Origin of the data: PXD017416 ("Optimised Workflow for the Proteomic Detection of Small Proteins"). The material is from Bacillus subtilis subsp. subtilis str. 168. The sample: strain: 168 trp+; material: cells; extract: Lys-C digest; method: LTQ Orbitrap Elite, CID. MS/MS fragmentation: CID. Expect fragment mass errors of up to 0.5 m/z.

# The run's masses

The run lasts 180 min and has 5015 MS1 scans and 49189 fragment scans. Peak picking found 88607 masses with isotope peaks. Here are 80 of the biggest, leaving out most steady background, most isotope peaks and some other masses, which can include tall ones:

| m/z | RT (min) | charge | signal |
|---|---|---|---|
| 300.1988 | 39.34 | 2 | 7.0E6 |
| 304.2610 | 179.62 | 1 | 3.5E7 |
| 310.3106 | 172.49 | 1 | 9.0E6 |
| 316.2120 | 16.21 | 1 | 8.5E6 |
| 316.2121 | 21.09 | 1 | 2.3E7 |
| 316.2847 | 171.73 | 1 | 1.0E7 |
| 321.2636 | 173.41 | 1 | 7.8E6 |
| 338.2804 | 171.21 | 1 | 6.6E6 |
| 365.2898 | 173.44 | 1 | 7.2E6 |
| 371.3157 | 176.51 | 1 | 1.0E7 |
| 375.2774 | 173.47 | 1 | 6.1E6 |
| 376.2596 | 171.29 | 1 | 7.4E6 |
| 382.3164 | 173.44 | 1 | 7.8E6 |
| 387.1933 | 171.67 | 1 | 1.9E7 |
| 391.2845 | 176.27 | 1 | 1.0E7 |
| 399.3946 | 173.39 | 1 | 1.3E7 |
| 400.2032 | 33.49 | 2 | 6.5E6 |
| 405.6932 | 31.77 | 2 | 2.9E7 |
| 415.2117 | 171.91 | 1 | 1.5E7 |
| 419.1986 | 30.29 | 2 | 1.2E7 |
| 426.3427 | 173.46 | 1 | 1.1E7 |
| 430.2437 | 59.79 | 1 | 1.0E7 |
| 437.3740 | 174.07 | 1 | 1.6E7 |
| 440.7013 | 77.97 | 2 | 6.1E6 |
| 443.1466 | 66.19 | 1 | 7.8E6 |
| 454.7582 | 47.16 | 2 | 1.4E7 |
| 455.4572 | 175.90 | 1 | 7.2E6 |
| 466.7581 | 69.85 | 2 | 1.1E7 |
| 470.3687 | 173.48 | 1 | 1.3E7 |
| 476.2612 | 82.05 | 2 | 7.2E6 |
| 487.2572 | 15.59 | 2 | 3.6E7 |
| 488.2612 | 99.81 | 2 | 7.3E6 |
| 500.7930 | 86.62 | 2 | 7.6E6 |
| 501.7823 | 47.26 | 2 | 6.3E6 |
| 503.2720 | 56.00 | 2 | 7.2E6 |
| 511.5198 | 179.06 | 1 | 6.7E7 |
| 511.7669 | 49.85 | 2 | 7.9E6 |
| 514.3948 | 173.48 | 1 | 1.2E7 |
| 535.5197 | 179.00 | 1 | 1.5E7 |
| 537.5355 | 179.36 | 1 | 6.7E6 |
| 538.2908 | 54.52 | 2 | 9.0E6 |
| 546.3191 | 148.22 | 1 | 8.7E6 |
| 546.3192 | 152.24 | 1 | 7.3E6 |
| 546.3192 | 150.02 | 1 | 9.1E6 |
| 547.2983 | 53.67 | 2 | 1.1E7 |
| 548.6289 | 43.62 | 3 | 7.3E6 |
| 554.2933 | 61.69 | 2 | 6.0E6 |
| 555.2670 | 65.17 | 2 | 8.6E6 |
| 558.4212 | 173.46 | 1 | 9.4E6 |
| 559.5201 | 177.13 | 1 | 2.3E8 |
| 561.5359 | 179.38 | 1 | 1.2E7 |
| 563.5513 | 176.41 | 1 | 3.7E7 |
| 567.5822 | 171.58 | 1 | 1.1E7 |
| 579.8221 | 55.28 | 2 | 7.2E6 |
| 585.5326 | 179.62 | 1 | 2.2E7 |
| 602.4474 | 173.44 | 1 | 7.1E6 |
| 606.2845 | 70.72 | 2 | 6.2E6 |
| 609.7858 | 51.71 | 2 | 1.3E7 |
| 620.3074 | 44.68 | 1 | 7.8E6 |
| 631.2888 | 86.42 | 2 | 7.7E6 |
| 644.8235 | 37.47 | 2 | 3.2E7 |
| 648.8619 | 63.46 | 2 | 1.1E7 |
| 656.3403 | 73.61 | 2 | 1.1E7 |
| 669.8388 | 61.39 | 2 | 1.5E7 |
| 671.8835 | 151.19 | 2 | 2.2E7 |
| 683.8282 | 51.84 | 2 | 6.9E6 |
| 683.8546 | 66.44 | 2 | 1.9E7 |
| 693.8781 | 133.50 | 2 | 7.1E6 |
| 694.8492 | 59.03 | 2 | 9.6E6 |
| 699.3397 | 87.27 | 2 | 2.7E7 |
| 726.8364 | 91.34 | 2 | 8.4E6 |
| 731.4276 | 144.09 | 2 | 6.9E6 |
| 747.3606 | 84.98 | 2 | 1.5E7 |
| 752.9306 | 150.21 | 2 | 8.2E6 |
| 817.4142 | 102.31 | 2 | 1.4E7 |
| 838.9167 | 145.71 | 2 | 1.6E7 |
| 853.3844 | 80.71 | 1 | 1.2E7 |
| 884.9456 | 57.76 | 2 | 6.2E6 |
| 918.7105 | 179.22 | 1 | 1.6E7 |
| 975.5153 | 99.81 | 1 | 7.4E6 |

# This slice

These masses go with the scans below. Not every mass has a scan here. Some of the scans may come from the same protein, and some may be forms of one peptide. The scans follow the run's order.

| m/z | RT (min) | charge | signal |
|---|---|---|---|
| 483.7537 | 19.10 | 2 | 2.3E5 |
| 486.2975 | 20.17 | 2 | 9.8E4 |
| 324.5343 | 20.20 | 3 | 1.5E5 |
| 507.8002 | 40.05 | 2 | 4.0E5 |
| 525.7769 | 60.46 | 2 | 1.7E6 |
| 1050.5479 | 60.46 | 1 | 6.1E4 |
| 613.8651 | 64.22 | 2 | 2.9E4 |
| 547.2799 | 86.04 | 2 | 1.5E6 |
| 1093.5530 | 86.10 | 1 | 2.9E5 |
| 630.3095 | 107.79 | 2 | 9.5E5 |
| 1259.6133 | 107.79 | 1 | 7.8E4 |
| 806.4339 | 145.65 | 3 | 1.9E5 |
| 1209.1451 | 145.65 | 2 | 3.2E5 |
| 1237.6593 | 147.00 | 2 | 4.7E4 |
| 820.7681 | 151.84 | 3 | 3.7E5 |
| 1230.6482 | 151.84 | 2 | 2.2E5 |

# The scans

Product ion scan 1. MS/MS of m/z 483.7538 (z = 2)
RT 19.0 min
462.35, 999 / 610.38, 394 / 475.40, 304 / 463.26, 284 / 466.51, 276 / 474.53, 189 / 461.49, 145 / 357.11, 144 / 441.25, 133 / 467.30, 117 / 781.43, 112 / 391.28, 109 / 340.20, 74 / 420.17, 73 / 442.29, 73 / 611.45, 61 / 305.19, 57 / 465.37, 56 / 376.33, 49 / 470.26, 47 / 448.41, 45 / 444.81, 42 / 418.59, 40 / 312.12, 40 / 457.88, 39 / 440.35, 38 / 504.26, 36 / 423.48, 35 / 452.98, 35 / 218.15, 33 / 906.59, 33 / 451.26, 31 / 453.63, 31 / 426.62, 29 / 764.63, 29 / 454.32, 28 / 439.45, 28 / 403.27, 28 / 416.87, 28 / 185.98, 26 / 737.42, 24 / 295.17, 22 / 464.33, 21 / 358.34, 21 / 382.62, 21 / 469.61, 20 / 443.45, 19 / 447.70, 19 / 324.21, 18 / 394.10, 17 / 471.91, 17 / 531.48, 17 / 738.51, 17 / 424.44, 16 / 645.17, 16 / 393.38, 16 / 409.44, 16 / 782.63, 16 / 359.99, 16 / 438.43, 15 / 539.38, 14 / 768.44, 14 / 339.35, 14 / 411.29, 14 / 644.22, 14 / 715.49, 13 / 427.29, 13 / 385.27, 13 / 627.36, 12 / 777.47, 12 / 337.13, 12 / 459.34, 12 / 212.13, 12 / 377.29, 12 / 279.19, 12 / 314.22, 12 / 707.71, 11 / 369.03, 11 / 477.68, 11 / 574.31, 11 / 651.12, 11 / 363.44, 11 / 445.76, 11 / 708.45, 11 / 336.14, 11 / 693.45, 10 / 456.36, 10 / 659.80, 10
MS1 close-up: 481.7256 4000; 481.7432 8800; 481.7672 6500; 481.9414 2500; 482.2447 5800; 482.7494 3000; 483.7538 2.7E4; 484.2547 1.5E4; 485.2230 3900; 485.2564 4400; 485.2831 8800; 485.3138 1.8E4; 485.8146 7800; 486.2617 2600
Candidate: ANK(+43.01)FSASAK
P(correct): 90%
What each peak is: 185.98 b2; 218.15 y2; 305.19 y3; 340.20 b3-NH3; 357.11 b3; 376.33 y4; 377.29 y4 iso1; 391.28 y7²⁺; 448.41 y8²⁺; 463.26 y5; 464.33 y5 iso1; 474.53 p-H2O²⁺; 504.26 b4; 610.38 y6; 611.45 y6 iso1; 781.43 y7

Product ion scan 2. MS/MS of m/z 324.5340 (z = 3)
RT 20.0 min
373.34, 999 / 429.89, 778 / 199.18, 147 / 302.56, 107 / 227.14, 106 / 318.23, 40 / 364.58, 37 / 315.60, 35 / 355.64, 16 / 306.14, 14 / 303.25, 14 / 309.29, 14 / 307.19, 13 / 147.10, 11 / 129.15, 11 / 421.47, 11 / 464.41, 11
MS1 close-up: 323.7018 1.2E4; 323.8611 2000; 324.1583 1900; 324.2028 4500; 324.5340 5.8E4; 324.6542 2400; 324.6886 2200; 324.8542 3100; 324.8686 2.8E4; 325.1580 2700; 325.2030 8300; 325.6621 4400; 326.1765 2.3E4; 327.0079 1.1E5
Candidate: ILGNGKLEK
P(correct): 90%
What each peak is: 199.18 a2; 227.14 b2; 373.34 y7²⁺; 429.89 y8²⁺

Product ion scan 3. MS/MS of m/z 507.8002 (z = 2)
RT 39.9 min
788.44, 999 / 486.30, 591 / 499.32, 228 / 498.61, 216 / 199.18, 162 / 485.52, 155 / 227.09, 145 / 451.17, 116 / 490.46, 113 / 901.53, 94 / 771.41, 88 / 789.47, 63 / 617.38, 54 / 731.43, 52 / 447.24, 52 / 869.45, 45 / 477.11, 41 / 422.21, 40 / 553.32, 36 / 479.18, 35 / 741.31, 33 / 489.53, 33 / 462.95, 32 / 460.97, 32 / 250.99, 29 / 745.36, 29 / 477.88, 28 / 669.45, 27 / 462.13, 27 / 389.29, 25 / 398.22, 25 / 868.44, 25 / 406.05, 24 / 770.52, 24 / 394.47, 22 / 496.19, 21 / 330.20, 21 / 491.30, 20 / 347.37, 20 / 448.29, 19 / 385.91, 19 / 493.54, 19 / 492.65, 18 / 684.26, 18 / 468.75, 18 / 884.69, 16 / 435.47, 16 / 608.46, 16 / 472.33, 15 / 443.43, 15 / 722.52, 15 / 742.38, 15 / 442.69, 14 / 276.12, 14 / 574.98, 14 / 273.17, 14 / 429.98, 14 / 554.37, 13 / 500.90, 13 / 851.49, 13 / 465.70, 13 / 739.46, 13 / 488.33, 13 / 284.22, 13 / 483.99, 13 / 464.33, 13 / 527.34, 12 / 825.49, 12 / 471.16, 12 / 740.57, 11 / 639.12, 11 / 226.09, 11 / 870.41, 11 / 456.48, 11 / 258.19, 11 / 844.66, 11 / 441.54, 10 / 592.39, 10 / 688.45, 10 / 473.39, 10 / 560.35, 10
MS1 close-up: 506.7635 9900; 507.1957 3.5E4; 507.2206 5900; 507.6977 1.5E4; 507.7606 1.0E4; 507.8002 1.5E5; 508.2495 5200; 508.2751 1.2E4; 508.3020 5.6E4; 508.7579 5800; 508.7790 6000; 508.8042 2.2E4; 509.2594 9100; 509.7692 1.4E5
Candidate: ILGNGK(+43.01)LEK
P(correct): 90%
What each peak is: 199.18 a2; 227.09 b2; 389.29 y3; 398.22 b4; 451.17 y8²⁺; 498.61 p-H2O²⁺; 617.38 y5; 731.43 y6; 770.52 y7-H2O; 771.41 y7-NH3; 788.44 y7; 789.47 y7 iso1; 868.44 b8; 901.53 y8

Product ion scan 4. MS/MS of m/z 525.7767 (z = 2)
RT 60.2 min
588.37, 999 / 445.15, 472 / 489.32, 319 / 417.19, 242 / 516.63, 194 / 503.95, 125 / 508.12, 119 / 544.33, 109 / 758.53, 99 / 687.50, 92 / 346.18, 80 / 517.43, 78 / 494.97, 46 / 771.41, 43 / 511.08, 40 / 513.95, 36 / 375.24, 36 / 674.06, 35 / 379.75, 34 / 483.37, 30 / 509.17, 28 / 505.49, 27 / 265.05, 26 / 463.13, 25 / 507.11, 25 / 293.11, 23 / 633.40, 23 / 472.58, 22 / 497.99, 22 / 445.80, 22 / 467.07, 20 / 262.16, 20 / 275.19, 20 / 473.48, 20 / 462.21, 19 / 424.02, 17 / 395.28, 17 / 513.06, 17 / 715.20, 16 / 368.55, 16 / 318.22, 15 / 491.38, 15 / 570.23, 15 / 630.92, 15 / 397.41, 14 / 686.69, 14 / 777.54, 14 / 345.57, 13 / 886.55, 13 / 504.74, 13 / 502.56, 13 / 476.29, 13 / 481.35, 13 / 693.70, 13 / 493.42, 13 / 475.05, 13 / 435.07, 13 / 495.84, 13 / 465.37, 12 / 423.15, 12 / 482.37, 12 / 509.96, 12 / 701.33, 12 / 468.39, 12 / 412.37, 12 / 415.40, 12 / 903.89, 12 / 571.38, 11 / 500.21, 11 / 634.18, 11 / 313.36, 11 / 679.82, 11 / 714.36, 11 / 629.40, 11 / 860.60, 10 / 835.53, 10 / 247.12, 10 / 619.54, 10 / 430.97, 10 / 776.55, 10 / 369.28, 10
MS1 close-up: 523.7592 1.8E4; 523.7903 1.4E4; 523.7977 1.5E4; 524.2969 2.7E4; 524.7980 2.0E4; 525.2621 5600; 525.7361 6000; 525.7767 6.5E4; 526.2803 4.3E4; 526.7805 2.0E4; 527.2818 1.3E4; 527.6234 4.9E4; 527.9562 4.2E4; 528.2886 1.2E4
Candidate: EYAVVNLDK
P(correct): 99%
What each peak is: 293.11 b2; 346.18 b3-H2O; 375.24 y3; 379.75 y7²⁺; 445.15 b4-H2O; 463.13 b4; 489.32 y4; 516.63 p-H2O²⁺; 544.33 b5-H2O; 588.37 y5; 687.50 y6; 758.53 y7; 771.41 b7-H2O

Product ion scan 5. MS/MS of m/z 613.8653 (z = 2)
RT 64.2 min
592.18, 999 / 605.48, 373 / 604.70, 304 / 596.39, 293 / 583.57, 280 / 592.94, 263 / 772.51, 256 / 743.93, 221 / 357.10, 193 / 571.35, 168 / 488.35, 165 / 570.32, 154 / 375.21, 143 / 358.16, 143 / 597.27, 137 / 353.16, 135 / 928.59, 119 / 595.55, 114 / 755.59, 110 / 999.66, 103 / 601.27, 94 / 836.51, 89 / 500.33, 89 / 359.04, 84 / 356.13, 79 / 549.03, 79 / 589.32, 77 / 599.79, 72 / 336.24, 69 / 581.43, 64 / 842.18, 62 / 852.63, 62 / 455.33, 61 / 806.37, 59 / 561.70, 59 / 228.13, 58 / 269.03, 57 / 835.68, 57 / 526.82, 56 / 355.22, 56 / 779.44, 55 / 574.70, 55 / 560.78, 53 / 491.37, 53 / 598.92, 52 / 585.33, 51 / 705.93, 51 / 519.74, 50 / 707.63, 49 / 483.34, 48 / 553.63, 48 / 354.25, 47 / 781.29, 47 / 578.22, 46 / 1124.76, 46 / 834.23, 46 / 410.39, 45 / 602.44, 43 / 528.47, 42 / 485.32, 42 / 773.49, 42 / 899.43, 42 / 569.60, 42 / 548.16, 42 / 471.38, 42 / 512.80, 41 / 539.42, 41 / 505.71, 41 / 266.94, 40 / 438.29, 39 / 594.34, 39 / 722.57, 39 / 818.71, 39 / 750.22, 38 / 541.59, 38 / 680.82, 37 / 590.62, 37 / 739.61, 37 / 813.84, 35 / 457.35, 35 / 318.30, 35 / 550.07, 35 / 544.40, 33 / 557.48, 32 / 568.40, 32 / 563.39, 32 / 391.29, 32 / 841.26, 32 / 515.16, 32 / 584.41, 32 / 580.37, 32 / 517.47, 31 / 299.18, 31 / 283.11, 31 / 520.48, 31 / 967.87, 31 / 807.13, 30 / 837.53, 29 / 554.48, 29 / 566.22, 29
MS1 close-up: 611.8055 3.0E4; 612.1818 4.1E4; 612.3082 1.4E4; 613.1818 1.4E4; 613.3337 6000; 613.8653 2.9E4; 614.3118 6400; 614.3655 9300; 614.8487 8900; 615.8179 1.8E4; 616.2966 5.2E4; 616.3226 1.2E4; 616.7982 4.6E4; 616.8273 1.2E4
Candidate: LNAGVK(+43.01)ILGNGK
P(correct): 90%
What each peak is: 228.13 b2; 299.18 b3; 318.30 y3; 356.13 b4; 375.21 y4; 438.29 b5-NH3; 455.33 b5; 488.35 y5; 500.33 y10²⁺; 601.27 y6; 602.44 y6 iso1; 604.70 p-H2O²⁺; 772.51 y7; 773.49 y7 iso1; 852.63 b8; 928.59 y9; 999.66 y10

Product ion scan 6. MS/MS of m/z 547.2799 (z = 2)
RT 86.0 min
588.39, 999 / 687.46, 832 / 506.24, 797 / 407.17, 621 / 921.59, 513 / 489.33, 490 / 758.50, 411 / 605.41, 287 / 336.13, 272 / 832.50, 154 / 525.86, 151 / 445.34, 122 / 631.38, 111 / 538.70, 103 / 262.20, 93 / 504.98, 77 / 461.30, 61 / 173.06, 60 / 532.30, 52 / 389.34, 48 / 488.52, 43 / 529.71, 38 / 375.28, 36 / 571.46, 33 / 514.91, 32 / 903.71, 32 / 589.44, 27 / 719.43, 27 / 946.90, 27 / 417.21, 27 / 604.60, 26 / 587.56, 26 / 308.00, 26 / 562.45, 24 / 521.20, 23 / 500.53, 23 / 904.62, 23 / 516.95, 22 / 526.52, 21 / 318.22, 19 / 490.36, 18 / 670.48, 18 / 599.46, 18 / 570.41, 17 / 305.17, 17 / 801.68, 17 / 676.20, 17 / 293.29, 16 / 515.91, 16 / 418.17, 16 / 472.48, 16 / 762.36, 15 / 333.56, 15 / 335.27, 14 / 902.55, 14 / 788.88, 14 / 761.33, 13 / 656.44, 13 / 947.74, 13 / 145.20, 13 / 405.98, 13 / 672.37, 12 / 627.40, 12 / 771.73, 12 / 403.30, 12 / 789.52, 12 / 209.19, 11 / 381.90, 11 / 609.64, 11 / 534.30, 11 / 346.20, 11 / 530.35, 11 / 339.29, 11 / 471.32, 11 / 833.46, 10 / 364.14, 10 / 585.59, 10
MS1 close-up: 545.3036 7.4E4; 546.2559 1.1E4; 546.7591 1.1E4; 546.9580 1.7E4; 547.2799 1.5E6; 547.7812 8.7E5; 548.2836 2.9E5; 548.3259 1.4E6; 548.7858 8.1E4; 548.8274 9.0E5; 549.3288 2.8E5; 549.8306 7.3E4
Compared with scan 4, this peptide measures about 43.01 Da heavier. Recurring here: that scan's y3, y4, y5, y6 and y7. Moved by the same mass: that scan's b2 to 336.13, b4 to 506.24.
Candidate: (+43.01)-EYAVVNLDK
P(correct): 90%
What each peak is: 173.06 b1; 262.20 y2; 336.13 b2; 375.28 y3; 389.34 b3-H2O; 407.17 b3; 461.30 y8²⁺; 489.33 y4; 490.36 y4 iso1; 506.24 b4; 571.46 y5-NH3; 588.39 y5; 589.44 y5 iso1; 605.41 b5; 687.46 y6; 719.43 b6; 758.50 y7; 832.50 b7; 833.46 b7 iso1; 921.59 y8

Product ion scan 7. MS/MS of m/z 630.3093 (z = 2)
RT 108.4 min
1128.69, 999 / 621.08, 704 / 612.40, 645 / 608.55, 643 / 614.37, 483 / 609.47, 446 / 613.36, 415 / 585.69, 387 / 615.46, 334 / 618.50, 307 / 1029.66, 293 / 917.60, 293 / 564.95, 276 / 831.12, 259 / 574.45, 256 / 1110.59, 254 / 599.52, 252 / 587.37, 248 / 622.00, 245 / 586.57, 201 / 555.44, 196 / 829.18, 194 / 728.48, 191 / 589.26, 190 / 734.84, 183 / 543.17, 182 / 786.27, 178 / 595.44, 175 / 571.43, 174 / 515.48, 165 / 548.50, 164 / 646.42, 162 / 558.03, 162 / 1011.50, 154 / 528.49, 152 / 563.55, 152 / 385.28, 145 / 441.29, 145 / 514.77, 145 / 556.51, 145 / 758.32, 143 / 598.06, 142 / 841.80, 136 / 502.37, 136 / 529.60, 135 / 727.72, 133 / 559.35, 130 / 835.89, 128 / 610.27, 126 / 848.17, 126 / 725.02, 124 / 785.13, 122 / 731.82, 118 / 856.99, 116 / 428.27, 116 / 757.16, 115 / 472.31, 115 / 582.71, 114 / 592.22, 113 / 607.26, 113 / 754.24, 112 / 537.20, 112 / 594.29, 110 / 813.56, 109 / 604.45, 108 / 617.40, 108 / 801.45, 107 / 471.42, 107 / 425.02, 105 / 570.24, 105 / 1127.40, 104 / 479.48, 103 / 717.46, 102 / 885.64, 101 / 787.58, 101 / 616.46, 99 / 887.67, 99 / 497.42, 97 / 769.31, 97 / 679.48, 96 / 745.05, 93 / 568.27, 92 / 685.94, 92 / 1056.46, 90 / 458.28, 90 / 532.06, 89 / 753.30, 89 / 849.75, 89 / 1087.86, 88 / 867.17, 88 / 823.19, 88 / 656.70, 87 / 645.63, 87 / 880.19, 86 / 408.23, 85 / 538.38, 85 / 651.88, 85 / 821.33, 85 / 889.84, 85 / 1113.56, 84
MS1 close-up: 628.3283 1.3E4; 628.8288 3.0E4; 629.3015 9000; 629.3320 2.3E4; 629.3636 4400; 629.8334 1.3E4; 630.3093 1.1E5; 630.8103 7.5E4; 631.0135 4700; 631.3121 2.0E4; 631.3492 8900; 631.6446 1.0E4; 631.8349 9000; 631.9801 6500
Candidate: (+43.01)-EAVEAAGGTAEVI
P(correct): 85%
What each peak is: 472.31 b4; 614.37 b6; 621.08 p-H2O²⁺; 646.42 y7; 717.46 y8; 728.48 b8; 917.60 y10; 1029.66 b11; 1110.59 b12-H2O; 1128.69 b12

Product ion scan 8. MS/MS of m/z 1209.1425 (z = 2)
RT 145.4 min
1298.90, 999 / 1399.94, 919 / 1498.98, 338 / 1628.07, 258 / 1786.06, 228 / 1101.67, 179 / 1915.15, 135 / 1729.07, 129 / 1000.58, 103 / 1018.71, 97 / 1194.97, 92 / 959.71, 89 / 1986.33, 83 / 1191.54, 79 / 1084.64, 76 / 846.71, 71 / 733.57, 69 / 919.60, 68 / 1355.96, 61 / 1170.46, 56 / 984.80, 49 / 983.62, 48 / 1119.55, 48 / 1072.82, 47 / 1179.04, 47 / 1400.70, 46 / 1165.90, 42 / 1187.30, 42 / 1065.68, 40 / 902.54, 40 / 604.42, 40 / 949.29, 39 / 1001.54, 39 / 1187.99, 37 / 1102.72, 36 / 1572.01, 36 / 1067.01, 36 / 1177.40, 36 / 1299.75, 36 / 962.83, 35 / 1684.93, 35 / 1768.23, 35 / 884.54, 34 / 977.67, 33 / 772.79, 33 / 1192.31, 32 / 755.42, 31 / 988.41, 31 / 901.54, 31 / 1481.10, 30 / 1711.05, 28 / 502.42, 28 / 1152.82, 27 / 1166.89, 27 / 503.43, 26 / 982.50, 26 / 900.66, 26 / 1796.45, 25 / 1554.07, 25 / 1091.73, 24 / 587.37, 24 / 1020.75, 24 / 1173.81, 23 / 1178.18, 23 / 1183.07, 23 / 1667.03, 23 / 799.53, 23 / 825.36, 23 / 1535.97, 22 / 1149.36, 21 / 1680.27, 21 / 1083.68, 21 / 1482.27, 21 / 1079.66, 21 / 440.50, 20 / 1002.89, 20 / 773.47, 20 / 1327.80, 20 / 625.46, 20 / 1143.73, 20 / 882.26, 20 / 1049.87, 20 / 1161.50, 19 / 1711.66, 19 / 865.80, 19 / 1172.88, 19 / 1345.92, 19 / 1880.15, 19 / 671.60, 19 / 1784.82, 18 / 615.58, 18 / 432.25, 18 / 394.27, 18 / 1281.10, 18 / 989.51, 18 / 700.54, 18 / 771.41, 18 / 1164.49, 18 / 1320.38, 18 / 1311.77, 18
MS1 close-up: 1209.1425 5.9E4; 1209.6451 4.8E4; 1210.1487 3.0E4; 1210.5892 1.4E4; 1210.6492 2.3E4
Candidate: LNGFAEGTEVTPELLLETGVISK
P(correct): 99%
What each peak is: 733.57 y7; 773.47 b8-NH3; 846.71 y8; 901.54 b9-H2O; 902.54 b9-NH3; 919.60 b9; 959.71 y9; 1000.58 b10-H2O; 1018.71 b10; 1072.82 y10; 1091.73 a11; 1101.67 b11-H2O; 1119.55 b11; 1152.82 y22²⁺; 1298.90 y12; 1299.75 y12 iso1; 1327.80 b13-H2O; 1399.94 y13; 1481.10 y14-H2O; 1482.27 y14-H2O iso1; 1498.98 y14; 1554.07 b15-H2O; 1572.01 b15; 1628.07 y15; 1667.03 b16-H2O; 1684.93 b16; 1711.05 y16-H2O; 1729.07 y16; 1786.06 y17; 1915.15 y18 or b18; 1986.33 y19

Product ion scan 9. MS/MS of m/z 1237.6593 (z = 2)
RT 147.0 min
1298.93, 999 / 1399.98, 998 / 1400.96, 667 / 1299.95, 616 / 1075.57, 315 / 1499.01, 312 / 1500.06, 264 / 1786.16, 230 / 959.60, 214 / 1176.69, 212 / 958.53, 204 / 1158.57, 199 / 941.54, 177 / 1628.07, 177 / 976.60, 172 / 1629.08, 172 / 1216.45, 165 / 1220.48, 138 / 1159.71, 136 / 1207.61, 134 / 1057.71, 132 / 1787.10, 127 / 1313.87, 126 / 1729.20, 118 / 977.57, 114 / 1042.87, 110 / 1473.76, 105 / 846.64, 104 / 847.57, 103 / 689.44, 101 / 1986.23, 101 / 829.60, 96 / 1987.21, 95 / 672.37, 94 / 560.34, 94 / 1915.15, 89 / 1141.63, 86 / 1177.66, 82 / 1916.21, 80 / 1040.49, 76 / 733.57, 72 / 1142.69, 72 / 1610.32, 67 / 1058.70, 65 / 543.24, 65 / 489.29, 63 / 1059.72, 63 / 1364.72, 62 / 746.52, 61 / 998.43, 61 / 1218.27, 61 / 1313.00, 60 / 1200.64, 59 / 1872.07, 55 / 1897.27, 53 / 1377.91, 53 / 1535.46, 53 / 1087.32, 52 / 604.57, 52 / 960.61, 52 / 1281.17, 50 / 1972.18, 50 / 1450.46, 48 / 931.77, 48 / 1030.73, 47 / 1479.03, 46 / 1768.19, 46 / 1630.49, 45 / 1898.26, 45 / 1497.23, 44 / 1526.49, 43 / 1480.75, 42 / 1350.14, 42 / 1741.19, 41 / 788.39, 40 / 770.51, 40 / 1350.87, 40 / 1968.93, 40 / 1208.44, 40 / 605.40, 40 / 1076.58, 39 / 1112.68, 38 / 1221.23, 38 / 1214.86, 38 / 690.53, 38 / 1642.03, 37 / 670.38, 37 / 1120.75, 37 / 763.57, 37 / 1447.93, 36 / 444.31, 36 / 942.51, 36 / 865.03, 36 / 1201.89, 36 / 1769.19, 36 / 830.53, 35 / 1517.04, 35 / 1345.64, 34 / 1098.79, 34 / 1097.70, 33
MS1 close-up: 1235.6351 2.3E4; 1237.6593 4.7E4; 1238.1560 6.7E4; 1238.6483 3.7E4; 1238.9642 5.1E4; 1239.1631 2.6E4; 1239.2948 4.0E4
Compared with scan 8, this peptide measures about 57.03 Da heavier. The peaks in common include scan 8's y8, y12, y13, y14, y15, y16, y17 and y19. Moved by the same mass: that scan's b9 to 976.60, b10 to 1075.57, b11 to 1176.69.
Candidate: (+57.02)-LNGFAEGTEVTPELLLETGVISK
P(correct): 70%
What each peak is: 489.29 b4; 560.34 b5; 604.57 y6; 672.37 b6-NH3; 689.44 b6; 690.53 b6 iso1; 733.57 y7; 746.52 b7; 829.60 y8-NH3 or b8-H2O; 846.64 y8; 847.57 b8; 958.53 b9-H2O; 959.60 b9-NH3; 960.61 b9-NH3 iso1; 976.60 b9; 977.57 b9 iso1; 1057.71 b10-H2O; 1075.57 b10; 1076.58 b10 iso1; 1176.69 b11; 1177.66 b11 iso1; 1201.89 y11; 1298.93 y12; 1299.95 y12 iso1; 1399.98 y13; 1400.96 y13 iso1; 1499.01 y14; 1500.06 y14 iso1; 1628.07 y15; 1629.08 y15 iso1; 1729.20 y16; 1768.19 y17-H2O; 1786.16 y17; 1787.10 y17 iso1; 1915.15 y18; 1916.21 y18 iso1; 1972.18 b18; 1986.23 y19; 1987.21 y19 iso1

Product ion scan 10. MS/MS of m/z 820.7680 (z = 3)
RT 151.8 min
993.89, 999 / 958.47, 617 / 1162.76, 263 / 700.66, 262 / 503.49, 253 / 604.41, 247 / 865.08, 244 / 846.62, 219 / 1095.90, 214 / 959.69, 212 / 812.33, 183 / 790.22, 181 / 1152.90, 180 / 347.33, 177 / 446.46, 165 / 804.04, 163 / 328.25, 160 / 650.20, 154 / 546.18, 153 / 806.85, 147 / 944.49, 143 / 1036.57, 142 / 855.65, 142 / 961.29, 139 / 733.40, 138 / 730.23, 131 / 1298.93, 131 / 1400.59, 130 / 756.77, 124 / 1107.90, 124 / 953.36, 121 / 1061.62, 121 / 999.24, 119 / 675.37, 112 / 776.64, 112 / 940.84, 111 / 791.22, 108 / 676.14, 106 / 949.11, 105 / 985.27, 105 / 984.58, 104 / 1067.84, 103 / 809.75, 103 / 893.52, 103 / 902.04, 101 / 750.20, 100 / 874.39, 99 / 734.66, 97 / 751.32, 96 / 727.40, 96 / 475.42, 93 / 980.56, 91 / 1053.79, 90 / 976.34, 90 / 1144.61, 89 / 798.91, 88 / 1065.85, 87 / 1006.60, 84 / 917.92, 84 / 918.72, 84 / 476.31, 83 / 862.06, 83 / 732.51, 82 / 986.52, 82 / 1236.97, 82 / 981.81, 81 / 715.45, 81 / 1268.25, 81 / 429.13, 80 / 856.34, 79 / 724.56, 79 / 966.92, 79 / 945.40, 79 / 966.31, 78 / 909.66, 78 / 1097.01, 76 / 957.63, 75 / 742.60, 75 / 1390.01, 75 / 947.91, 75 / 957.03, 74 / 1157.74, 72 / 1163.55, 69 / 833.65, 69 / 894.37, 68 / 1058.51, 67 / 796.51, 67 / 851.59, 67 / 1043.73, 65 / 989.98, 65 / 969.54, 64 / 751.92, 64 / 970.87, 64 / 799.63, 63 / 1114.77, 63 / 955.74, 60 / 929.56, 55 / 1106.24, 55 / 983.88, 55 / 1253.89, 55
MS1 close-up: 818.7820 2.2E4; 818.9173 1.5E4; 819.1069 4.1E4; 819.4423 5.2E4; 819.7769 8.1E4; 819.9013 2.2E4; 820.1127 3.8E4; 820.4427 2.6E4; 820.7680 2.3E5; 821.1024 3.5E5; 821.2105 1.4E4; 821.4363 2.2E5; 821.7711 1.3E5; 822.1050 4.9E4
Compared with scan 8, this peptide measures about 43.01 Da heavier. The peaks in common include that scan's y7, y8, y12 and y22²⁺. Moved by the same mass: that scan's b10 to 1061.62, b11 to 1162.76.
Candidate: (+43.01)-LNGFAEGTEVTPELLLETGVISK
P(correct): 85%
What each peak is: 328.25 b3; 347.33 y3; 446.46 y4; 475.42 b4; 503.49 y5; 546.18 b5; 604.41 y6; 650.20 y12²⁺; 675.37 b6; 700.66 y13²⁺; 715.45 b7-NH3 or y7-H2O; 732.51 b7; 733.40 y7; 742.60 b14-H2O²⁺; 750.20 y14²⁺; 833.65 b8; 846.62 y8; 893.52 y17²⁺; 944.49 b9-H2O; 958.47 y18²⁺; 993.89 y19²⁺; 1061.62 b10; 1095.90 y21²⁺; 1152.90 y22²⁺; 1157.74 b22²⁺; 1162.76 b11; 1298.93 y12

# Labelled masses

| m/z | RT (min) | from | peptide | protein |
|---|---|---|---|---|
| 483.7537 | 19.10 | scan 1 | ANK(+43.01)FSASAK | rplO |
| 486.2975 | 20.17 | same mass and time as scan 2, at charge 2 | ILGNGKLEK | rplO |
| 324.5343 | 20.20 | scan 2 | ILGNGKLEK | rplO |
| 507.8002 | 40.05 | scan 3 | ILGNGK(+43.01)LEK | rplO |
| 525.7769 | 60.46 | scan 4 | EYAVVNLDK | rplO |
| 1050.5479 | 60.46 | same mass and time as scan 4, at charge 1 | EYAVVNLDK | rplO |
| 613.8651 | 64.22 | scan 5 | LNAGVK(+43.01)ILGNGK | rplO |
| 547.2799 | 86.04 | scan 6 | (+43.01)-EYAVVNLDK | rplO |
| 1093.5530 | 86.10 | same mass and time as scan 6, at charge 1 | (+43.01)-EYAVVNLDK | rplO |
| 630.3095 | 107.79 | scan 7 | (+43.01)-EAVEAAGGTAEVI | rplO |
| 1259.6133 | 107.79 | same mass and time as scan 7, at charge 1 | (+43.01)-EAVEAAGGTAEVI | rplO |
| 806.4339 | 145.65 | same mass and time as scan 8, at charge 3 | LNGFAEGTEVTPELLLETGVISK | rplO |
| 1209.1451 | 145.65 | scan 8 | LNGFAEGTEVTPELLLETGVISK | rplO |
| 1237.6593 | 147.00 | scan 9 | (+57.02)-LNGFAEGTEVTPELLLETGVISK (uncertain) | rplO, if the peptide is right |
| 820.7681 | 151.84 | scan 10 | (+43.01)-LNGFAEGTEVTPELLLETGVISK | rplO |
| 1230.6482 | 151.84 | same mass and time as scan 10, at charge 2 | (+43.01)-LNGFAEGTEVTPELLLETGVISK | rplO |

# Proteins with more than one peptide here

- Scans 1, 2, 3, 4, 5, 6, 7, 8 and 10: 6 peptides of Large ribosomal subunit protein uL15 (rplO, P19946). These scans cover residues 73-119 and 125-146 of its 146 residues. Scan 9 may belong here too.